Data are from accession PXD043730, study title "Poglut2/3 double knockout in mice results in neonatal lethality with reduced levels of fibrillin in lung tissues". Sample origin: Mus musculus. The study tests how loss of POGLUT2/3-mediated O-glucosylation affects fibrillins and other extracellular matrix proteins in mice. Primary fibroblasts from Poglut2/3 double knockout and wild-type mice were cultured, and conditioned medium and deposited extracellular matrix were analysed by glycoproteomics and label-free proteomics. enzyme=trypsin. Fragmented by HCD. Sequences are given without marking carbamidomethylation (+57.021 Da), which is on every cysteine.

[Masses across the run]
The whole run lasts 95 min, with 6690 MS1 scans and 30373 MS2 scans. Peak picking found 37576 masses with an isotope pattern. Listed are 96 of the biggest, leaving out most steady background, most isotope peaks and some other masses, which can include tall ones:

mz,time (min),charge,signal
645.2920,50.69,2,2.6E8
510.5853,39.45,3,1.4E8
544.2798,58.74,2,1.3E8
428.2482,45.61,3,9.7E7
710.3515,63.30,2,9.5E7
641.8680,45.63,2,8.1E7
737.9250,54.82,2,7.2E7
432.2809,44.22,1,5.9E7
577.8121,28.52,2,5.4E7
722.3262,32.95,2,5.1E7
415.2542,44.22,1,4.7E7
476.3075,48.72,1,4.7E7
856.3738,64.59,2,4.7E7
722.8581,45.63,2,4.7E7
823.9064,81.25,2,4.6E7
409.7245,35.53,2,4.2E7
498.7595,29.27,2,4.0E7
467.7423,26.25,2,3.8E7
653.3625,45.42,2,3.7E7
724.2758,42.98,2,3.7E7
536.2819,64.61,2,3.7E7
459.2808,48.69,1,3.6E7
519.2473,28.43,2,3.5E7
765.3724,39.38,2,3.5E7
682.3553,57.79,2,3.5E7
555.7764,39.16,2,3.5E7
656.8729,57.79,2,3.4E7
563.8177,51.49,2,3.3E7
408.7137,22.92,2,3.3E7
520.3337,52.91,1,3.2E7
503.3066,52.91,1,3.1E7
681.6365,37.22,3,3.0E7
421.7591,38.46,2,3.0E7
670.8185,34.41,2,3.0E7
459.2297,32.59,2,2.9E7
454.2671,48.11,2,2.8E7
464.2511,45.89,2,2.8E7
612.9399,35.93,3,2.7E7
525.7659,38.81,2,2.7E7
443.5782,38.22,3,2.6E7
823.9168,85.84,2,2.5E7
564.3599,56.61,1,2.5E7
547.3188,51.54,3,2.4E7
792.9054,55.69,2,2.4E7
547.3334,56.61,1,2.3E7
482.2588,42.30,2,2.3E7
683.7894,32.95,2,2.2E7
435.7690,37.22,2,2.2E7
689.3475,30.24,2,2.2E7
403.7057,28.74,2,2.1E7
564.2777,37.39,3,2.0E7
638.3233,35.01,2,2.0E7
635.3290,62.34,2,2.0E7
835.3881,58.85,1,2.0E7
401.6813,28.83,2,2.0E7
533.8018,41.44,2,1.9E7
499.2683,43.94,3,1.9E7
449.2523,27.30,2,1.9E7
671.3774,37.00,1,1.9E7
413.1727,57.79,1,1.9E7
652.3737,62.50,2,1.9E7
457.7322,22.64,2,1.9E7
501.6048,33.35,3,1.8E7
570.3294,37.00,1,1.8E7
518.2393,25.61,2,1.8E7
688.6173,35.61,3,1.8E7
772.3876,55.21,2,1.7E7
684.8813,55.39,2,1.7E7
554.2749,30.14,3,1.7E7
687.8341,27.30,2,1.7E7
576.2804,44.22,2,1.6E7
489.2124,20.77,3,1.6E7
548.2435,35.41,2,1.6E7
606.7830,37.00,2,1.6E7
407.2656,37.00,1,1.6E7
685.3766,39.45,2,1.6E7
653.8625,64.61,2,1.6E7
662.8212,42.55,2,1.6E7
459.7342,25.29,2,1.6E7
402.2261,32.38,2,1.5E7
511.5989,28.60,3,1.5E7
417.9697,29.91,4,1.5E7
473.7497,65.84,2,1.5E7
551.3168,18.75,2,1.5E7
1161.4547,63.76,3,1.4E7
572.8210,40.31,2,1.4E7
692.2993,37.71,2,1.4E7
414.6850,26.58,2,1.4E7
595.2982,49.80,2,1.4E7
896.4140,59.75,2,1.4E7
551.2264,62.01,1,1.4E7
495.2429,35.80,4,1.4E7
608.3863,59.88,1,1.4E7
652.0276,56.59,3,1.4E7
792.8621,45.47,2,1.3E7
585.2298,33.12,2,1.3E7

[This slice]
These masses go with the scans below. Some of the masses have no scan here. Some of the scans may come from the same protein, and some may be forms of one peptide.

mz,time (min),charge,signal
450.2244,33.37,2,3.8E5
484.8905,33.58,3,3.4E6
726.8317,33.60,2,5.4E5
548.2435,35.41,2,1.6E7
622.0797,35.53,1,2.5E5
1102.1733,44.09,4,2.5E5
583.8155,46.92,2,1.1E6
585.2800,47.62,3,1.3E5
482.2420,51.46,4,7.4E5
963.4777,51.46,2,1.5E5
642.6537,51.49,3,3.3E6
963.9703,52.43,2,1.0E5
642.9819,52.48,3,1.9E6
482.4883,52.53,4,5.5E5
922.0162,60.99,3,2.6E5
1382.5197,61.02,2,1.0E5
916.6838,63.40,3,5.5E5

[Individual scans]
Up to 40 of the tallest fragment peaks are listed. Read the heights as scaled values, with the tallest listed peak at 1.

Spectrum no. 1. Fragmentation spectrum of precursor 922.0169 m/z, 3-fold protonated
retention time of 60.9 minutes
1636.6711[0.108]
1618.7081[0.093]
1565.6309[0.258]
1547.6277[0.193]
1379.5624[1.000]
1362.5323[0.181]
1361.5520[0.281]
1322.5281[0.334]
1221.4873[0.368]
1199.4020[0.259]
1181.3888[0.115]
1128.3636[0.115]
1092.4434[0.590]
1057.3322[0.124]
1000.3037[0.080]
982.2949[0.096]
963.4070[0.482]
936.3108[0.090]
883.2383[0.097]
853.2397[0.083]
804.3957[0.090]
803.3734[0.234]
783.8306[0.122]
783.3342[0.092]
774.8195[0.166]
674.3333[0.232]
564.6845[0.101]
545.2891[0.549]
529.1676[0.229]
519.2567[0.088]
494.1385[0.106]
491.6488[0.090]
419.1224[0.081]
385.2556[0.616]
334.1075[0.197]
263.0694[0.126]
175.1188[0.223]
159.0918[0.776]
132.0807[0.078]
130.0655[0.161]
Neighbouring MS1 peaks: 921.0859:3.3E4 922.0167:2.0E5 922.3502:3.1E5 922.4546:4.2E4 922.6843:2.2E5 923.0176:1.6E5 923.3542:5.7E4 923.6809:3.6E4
Best match: M(+15.99)DACCCSVGAAWGTEECEECPLR (99%)
Peaks accounted for:
y(1)	175.1188
y(3)	385.2556
y(4)	545.2891
y(5)	674.3333
y(6)	803.3734
y(7)	963.4070
y(8)	1092.4434
y(9)	1221.4873
y(10)	1322.5281
y(11)	1379.5624
y(12)	1565.6309
y(12)++	783.3342
y(13)	1636.6711
b(2)	263.0694
b(3)	334.1075
b(4)	494.1385
b(8)	1000.3037
b(9)	1057.3322
b(10)	1128.3636
b(11)	1199.4020
y(11)-H2O	1361.5520
y(11)-NH3	1362.5323
y(12)-H2O	1547.6277
y(12)-NH3++	774.8195
b(8)-H2O	982.2949
b(11)-H2O	1181.3888
internal-EEC	419.1224
imm. W	159.0918
y(12)++ isotope	783.8306

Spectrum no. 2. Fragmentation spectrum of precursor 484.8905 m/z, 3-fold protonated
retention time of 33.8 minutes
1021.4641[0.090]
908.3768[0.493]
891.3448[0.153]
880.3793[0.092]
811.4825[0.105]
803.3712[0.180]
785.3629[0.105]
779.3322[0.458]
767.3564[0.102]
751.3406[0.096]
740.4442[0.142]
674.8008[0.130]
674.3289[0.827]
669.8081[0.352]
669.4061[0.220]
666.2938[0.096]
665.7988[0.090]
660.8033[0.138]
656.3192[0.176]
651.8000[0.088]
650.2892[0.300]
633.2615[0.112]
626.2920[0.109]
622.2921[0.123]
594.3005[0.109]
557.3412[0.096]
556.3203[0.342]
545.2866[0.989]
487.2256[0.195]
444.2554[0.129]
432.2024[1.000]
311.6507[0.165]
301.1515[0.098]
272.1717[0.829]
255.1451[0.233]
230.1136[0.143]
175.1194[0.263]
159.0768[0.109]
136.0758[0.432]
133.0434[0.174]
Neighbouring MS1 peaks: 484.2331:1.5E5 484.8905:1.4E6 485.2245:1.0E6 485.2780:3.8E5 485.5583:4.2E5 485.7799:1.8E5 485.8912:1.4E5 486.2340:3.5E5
Best match: NSREYEELCPR (99%)
Peaks accounted for:
y(1)	175.1194
y(2)	272.1717
y(3)	432.2024
y(4)	545.2866
y(5)	674.3289
y(6)	803.3712
y(9)++	626.2920
y(10)++	669.8081
b(4)	487.2256
b(5)	650.2892
b(6)	779.3322
b(7)	908.3768
b(8)	1021.4641
y(2)-NH3	255.1451
y(5)-H2O	656.3192
y(6)-H2O	785.3629
y(10)-H2O++	660.8033
b(5)-NH3	633.2615
b(7)-NH3	891.3448
a(5)	622.2921
a(6)	751.3406
a(7)	880.3793
imm. C(cam)	133.0434
imm. Y	136.0758

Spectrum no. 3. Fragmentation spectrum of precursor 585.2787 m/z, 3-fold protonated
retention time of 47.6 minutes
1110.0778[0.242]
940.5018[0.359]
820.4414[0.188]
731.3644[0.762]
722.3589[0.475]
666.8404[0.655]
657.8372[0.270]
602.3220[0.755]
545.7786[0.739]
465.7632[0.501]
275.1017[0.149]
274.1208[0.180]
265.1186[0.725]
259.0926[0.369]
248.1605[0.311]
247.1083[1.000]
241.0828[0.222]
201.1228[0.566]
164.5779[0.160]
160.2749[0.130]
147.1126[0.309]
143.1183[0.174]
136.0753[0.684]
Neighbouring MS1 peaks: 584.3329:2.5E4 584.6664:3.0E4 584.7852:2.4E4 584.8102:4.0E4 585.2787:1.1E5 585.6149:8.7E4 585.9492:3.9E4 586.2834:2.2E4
Best match: EYEELCPRGPGFATK (99%)
Peaks accounted for:
y(1)	147.1126
y(2)	248.1605
y(9)++	465.7632
y(10)++	545.7786
y(11)++	602.3220
y(12)++	666.8404
y(13)++	731.3644
y(12)-H2O++	657.8372
y(13)-H2O++	722.3589
b(2)-H2O	275.1017
a(2)	265.1186
internal-EE-H2O	241.0828
internal-EE	259.0926
internal-LC	274.1208
imm. Y	136.0753

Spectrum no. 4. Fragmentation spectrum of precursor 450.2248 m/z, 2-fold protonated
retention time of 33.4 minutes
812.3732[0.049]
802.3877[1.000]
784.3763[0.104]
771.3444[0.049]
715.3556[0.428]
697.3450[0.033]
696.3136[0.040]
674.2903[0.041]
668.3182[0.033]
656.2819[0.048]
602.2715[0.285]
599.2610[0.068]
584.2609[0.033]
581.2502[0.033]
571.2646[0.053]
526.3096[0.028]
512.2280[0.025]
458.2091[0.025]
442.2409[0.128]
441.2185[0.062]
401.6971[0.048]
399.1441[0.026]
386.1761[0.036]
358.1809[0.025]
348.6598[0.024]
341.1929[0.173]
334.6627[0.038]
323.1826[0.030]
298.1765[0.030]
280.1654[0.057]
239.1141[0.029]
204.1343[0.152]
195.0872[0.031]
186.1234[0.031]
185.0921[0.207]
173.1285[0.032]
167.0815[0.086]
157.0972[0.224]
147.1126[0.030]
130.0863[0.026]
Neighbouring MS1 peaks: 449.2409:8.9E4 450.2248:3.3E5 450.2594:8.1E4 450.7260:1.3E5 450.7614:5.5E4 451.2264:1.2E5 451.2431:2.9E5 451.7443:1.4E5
Best match: PSLCTHGK (99%)
Peaks accounted for:
y(1)	147.1126
y(2)	204.1343
y(3)	341.1929
y(4)	442.2409
y(5)	602.2715
y(6)	715.3556
y(6)++	358.1809
y(7)	802.3877
y(7)++	401.6971
b(2)	185.0921
b(3)	298.1765
b(4)	458.2091
b(6)	696.3136
b(6)++	348.6598
y(1)-NH3	130.0863
y(2)-H2O	186.1234
y(3)-H2O	323.1826
y(5)-H2O	584.2609
y(6)-H2O	697.3450
y(7)-H2O	784.3763
b(2)-H2O	167.0815
b(3)-H2O	280.1654
a(2)	157.0972
a(6)	668.3182
p-H2O++	441.2185
internal-HG	195.0872
internal-TH	239.1141
internal-CTH	399.1441
internal-LCTH	512.2280

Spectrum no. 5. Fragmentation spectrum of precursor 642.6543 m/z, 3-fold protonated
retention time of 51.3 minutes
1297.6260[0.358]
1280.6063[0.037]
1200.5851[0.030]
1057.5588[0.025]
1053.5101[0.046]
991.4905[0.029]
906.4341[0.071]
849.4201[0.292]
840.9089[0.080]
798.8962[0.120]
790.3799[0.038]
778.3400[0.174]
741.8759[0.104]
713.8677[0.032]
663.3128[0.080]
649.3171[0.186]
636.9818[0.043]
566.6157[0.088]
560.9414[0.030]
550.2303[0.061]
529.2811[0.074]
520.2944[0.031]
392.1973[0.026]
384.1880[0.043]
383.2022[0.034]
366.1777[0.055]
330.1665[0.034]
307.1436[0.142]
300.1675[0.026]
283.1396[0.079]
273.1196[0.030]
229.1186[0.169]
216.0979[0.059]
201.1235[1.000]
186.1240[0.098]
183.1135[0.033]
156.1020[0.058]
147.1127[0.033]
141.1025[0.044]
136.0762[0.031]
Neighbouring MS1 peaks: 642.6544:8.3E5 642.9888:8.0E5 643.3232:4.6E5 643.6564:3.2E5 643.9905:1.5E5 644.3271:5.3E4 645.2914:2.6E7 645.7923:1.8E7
Best match: DITNGKPFFKDINECK (99%)
Peaks accounted for:
y(1)	147.1127
y(2)	307.1436
y(4)	550.2303
y(5)	663.3128
y(6)	778.3400
y(7)	906.4341
y(8)	1053.5101
y(10)	1297.6260
y(10)++	649.3171
y(12)++	741.8759
y(13)++	798.8962
y(14)++	849.4201
y(14)+++	566.6157
b(2)	229.1186
b(3)	330.1665
y(10)-NH3	1280.6063
y(13)-NH3++	790.3799
y(14)-NH3++	840.9089
a(2)	201.1235
p-NH3+++	636.9818
internal-GK	186.1240
internal-TN	216.0979
internal-TNG	273.1196
internal-NGK	300.1675
internal-PFF	392.1973
internal-KPFF	520.2944

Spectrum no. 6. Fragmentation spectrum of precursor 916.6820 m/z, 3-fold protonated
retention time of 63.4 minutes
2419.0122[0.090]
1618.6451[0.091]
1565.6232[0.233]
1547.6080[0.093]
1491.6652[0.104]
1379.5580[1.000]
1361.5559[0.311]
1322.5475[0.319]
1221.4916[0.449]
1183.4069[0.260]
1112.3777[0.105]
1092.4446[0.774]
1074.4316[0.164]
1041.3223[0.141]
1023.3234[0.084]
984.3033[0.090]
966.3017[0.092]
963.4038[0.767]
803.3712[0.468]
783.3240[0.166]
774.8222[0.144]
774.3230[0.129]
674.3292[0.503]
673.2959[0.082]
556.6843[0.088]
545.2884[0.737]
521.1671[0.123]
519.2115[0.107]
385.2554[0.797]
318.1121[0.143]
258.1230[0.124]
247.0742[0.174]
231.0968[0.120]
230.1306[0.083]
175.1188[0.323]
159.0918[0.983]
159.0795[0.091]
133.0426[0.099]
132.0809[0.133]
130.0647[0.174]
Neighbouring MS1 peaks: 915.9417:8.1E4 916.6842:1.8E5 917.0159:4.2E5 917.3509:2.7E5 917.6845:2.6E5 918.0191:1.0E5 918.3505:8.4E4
Compared with scan 1, this peptide measures about 16.00 Da lighter. The peaks in common include that scan's y(6), y(7), y(8), y(9), y(10), y(11), y(12) and y(12)++. Shifted by that mass: that scan's b(3) to 318.1121, b(8) to 984.3033, b(9) to 1041.3223, b(10) to 1112.3777, b(11) to 1183.4069.
Best match: MDACCCSVGAAWGTEECEECPLR (99%)
Peaks accounted for:
y(1)	175.1188
y(3)	385.2554
y(4)	545.2884
y(5)	674.3292
y(6)	803.3712
y(7)	963.4038
y(8)	1092.4446
y(9)	1221.4916
y(10)	1322.5475
y(11)	1379.5580
y(12)	1565.6232
y(12)++	783.3240
b(2)	247.0742
b(3)	318.1121
b(8)	984.3033
b(9)	1041.3223
b(10)	1112.3777
b(11)	1183.4069
y(8)-H2O	1074.4316
y(11)-H2O	1361.5559
y(12)-H2O	1547.6080
y(12)-H2O++	774.3230
y(13)-H2O	1618.6451
b(8)-H2O	966.3017
b(9)-H2O	1023.3234
internal-AW-CO	230.1306
internal-TE	231.0968
internal-AW	258.1230
imm. C(cam)	133.0426
imm. W	159.0918
y(12)-H2O++ isotope	774.8222

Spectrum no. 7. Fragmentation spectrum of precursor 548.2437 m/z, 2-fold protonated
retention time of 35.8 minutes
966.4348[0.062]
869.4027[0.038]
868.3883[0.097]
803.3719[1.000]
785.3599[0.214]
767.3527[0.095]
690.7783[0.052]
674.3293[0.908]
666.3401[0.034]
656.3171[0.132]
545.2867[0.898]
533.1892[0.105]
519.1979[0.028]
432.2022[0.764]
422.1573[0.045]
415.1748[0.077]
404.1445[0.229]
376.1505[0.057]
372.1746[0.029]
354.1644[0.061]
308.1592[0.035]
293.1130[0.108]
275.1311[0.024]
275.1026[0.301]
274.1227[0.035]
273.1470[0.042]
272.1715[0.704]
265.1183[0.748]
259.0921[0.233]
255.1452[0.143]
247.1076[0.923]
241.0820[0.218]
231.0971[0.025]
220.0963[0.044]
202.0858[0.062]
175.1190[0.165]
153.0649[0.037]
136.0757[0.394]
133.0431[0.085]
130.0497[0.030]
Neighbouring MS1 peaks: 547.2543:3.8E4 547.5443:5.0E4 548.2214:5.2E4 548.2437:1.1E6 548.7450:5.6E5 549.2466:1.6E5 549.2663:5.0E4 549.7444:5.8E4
Against scan 2, the neutral mass is about 357.18 Da lighter. Recurring here: that scan's y(1), y(2), y(3), y(4), y(5) and y(6). Shifted by that mass: scan 2's b(5) to 293.1130 (b(2) here), b(6) to 422.1573 (b(3) here).
Best match: EYEELCPR (99%)
Peaks accounted for:
y(1)	175.1190
y(2)	272.1715
y(3)	432.2022
y(4)	545.2867
y(4)++	273.1470
y(5)	674.3293
y(6)	803.3719
y(7)	966.4348
b(2)	293.1130
b(3)	422.1573
y(2)-NH3	255.1452
y(3)-NH3	415.1748
y(5)-H2O	656.3171
y(6)-H2O	785.3599
b(2)-H2O	275.1026
b(3)-H2O	404.1445
b(4)-H2O	533.1892
a(2)	265.1183
internal-EE-CO	231.0971
internal-EE-H2O	241.0820
internal-EE	259.0921
internal-LC	274.1227
internal-EEL-H2O	354.1644
internal-EEL	372.1746
imm. C(cam)	133.0431
imm. Y	136.0757

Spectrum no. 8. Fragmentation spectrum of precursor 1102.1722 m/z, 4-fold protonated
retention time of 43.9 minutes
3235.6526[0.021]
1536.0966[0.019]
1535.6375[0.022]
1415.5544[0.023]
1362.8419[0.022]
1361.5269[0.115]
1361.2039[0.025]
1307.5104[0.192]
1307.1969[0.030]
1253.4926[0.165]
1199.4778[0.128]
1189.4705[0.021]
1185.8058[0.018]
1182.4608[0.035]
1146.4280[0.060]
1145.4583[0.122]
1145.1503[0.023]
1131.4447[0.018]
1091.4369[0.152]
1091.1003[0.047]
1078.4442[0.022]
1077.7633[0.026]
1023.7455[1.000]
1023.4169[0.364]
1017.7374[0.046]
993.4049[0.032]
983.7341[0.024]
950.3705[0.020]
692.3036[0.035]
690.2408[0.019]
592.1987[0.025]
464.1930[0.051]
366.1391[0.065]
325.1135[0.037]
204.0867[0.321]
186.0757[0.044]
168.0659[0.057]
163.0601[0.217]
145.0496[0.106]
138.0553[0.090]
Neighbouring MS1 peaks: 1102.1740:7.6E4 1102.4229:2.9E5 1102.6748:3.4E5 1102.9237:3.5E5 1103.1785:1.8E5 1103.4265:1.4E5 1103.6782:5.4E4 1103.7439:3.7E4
Best match: unassigned

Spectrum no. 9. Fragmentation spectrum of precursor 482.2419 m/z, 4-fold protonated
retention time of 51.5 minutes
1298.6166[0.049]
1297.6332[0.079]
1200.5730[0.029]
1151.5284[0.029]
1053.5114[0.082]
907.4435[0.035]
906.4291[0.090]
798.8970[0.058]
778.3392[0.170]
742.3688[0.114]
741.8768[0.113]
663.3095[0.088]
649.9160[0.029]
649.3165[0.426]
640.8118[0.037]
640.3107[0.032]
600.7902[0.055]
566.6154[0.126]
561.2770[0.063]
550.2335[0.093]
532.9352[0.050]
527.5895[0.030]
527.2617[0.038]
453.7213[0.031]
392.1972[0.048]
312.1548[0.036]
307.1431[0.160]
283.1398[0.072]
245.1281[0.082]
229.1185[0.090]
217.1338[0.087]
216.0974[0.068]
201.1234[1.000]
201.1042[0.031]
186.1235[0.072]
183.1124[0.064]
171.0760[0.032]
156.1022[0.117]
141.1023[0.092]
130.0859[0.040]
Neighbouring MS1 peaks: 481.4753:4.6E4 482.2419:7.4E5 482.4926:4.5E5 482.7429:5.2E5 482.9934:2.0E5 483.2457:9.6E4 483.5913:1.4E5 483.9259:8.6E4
Same neutral mass as scan 5, at another charge and at about the same time. Shared peaks include scan 5's y(6), y(7), y(8), y(10), y(10)++, y(12)++, y(13)++ and y(14)+++.
Best match: DITNGKPFFKDINECK (99%)
Peaks accounted for:
y(2)	307.1431
y(4)	550.2335
y(5)	663.3095
y(6)	778.3392
y(7)	906.4291
y(7)++	453.7213
y(8)	1053.5114
y(8)++	527.2617
y(9)	1200.5730
y(9)++	600.7902
y(10)	1297.6332
y(10)++	649.3165
y(12)++	741.8768
y(13)++	798.8970
y(13)+++	532.9352
y(14)+++	566.6154
b(2)	229.1185
y(1)-NH3	130.0859
y(10)-H2O++	640.3107
y(10)-NH3++	640.8118
b(3)-H2O	312.1548
a(2)	201.1234
internal-GK	186.1235
internal-TN	216.0974
internal-PF-CO	217.1338
internal-PF	245.1281
internal-PFF	392.1972

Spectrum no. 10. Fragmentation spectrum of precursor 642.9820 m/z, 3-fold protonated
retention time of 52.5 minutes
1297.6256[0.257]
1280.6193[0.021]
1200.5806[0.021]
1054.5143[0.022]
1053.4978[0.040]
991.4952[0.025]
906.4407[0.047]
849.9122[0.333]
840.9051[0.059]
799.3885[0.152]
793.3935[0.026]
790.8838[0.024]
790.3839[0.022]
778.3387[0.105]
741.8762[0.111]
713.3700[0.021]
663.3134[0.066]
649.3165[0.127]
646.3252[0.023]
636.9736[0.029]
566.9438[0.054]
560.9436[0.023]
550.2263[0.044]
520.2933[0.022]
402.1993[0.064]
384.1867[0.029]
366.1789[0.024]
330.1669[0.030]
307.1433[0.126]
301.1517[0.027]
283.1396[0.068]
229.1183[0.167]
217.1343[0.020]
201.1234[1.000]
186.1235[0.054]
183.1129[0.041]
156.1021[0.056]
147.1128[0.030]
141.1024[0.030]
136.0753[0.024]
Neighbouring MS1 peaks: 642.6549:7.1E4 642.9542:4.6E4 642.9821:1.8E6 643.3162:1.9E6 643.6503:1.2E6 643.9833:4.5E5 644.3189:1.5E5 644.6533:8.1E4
Against scan 5, this peptide measures about 0.98 Da heavier. Recurring here: that scan's y(4), y(5), y(6), y(7), y(8), y(10), y(10)++ and y(12)++. Moved by the same mass, divided by the ion's charge: scan 5's y(13)++ to 799.3885, y(14)++ to 849.9122, y(14)+++ to 566.9438.
Best match: DITN(+0.98)GKPFFKDINECK (99%)
Peaks accounted for:
y(1)	147.1128
y(2)	307.1433
y(4)	550.2263
y(5)	663.3134
y(6)	778.3387
y(7)	906.4407
y(8)	1053.4978
y(9)	1200.5806
y(10)	1297.6256
y(10)++	649.3165
y(11)++	713.3700
y(12)++	741.8762
y(13)++	799.3885
y(14)++	849.9122
y(14)+++	566.9438
b(2)	229.1183
b(3)	330.1669
y(13)-H2O++	790.3839
y(13)-NH3++	790.8838
y(14)-H2O++	840.9051
a(2)	201.1234
p-H2O+++	636.9736
internal-GK	186.1235
internal-N(+0.98)GK	301.1517
internal-TN(+0.98)GK	402.1993
internal-KPFF	520.2933

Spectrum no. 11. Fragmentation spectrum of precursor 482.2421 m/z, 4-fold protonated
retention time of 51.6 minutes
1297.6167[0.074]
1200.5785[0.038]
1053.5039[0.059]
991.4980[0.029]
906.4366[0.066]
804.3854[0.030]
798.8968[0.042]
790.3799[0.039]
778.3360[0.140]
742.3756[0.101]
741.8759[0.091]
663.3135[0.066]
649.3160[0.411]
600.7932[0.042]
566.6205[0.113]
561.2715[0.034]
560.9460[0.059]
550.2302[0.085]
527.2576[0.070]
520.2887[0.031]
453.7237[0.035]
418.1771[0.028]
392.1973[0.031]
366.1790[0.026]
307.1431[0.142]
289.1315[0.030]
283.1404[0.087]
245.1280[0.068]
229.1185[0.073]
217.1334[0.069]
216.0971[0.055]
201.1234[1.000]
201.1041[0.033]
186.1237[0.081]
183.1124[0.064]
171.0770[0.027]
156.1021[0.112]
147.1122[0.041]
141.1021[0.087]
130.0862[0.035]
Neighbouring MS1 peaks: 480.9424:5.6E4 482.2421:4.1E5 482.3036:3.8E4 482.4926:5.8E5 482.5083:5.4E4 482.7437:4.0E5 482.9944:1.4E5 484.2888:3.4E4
The same precursor as scan 9 and at about the same time. Shared peaks include scan 9's y(8)++, y(9), y(9)++, y(10), y(10)++, y(12)++, y(13)++ and y(14)+++.
Best match: DITNGKPFFKDINECK (99%)
Peaks accounted for:
y(1)	147.1122
y(2)	307.1431
y(4)	550.2302
y(5)	663.3135
y(6)	778.3360
y(7)	906.4366
y(7)++	453.7237
y(8)	1053.5039
y(8)++	527.2576
y(9)	1200.5785
y(9)++	600.7932
y(10)	1297.6167
y(10)++	649.3160
y(12)++	741.8759
y(13)++	798.8968
y(14)+++	566.6205
b(2)	229.1185
y(1)-NH3	130.0862
y(2)-H2O	289.1315
y(3)-H2O	418.1771
y(13)-NH3++	790.3799
a(2)	201.1234
internal-GK	186.1237
internal-TN	216.0971
internal-PF-CO	217.1334
internal-PF	245.1280
internal-PFF	392.1973
internal-KPFF	520.2887
y(12)++ isotope	742.3756

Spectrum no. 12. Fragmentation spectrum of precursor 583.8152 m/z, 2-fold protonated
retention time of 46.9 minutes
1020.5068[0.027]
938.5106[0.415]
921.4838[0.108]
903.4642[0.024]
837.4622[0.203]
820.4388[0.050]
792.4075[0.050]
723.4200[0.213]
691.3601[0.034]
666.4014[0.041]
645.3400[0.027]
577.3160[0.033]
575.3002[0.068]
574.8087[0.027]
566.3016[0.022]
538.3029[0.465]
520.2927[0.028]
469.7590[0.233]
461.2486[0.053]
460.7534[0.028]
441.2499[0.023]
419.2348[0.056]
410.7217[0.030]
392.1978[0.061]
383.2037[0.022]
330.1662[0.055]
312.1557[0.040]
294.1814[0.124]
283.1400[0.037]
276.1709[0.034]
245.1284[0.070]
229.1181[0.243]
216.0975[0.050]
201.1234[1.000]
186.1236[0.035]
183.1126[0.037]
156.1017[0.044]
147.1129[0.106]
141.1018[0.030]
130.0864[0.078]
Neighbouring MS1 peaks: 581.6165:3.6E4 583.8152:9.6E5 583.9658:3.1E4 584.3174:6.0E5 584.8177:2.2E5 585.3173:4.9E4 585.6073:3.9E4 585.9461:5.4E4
Compared with scan 9, the neutral mass is about 759.32 Da lighter. The peaks in common include scan 9's b(2). Shifted by that mass, divided by the ion's charge: scan 9's y(8) to 294.1814 (y(2) here), y(9) to 441.2499 (y(3) here), y(10) to 538.3029 (y(4) here), y(13)++ to 419.2348 (y(7)++ here).
Best match: DITNGKPFFK (99%)
Peaks accounted for:
y(1)	147.1129
y(2)	294.1814
y(3)	441.2499
y(4)	538.3029
y(5)	666.4014
y(6)	723.4200
y(7)	837.4622
y(7)++	419.2348
y(8)	938.5106
y(8)++	469.7590
b(2)	229.1181
b(3)	330.1662
b(9)	1020.5068
y(1)-NH3	130.0864
y(2)-H2O	276.1709
y(4)-H2O	520.2927
y(7)-NH3	820.4388
y(7)-NH3++	410.7217
y(8)-NH3	921.4838
y(8)-H2O++	460.7534
y(8)-NH3++	461.2486
b(3)-H2O	312.1557
a(2)	201.1234
p-H2O++	574.8087
p-NH3++	575.3002
internal-GK	186.1236
internal-TN	216.0975
internal-PF	245.1284
internal-PFF	392.1978

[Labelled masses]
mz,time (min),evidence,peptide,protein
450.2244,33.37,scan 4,PSLCTHGK,Fbn1
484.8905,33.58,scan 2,NSREYEELCPR,Fbn1
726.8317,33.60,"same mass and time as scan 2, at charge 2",NSREYEELCPR,Fbn1
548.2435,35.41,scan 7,EYEELCPR,Fbn1
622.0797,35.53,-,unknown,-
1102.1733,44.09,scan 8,unknown,-
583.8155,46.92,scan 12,DITNGKPFFK,Fbn1
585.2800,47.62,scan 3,EYEELCPRGPGFATK,Fbn1
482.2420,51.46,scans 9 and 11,DITNGKPFFKDINECK,Fbn1
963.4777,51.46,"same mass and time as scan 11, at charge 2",DITNGKPFFKDINECK,Fbn1
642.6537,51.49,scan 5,DITNGKPFFKDINECK,Fbn1
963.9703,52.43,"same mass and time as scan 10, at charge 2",DITN(+0.98)GKPFFKDINECK,Fbn1
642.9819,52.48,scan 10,DITN(+0.98)GKPFFKDINECK,Fbn1
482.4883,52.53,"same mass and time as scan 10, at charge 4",DITN(+0.98)GKPFFKDINECK,Fbn1
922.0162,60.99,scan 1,M(+15.99)DACCCSVGAAWGTEECEECPLR,Fbn1
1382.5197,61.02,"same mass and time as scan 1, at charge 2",M(+15.99)DACCCSVGAAWGTEECEECPLR,Fbn1
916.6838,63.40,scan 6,MDACCCSVGAAWGTEECEECPLR,Fbn1

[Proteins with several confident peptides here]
- Scans 1, 2, 3, 4, 5, 6, 7, 9, 10, 11 and 12: 7 peptides of Fibrillin-1 (Fbn1, Q61554). These scans cover residues 979-1035 and 1038-1045 of its 2873 residues.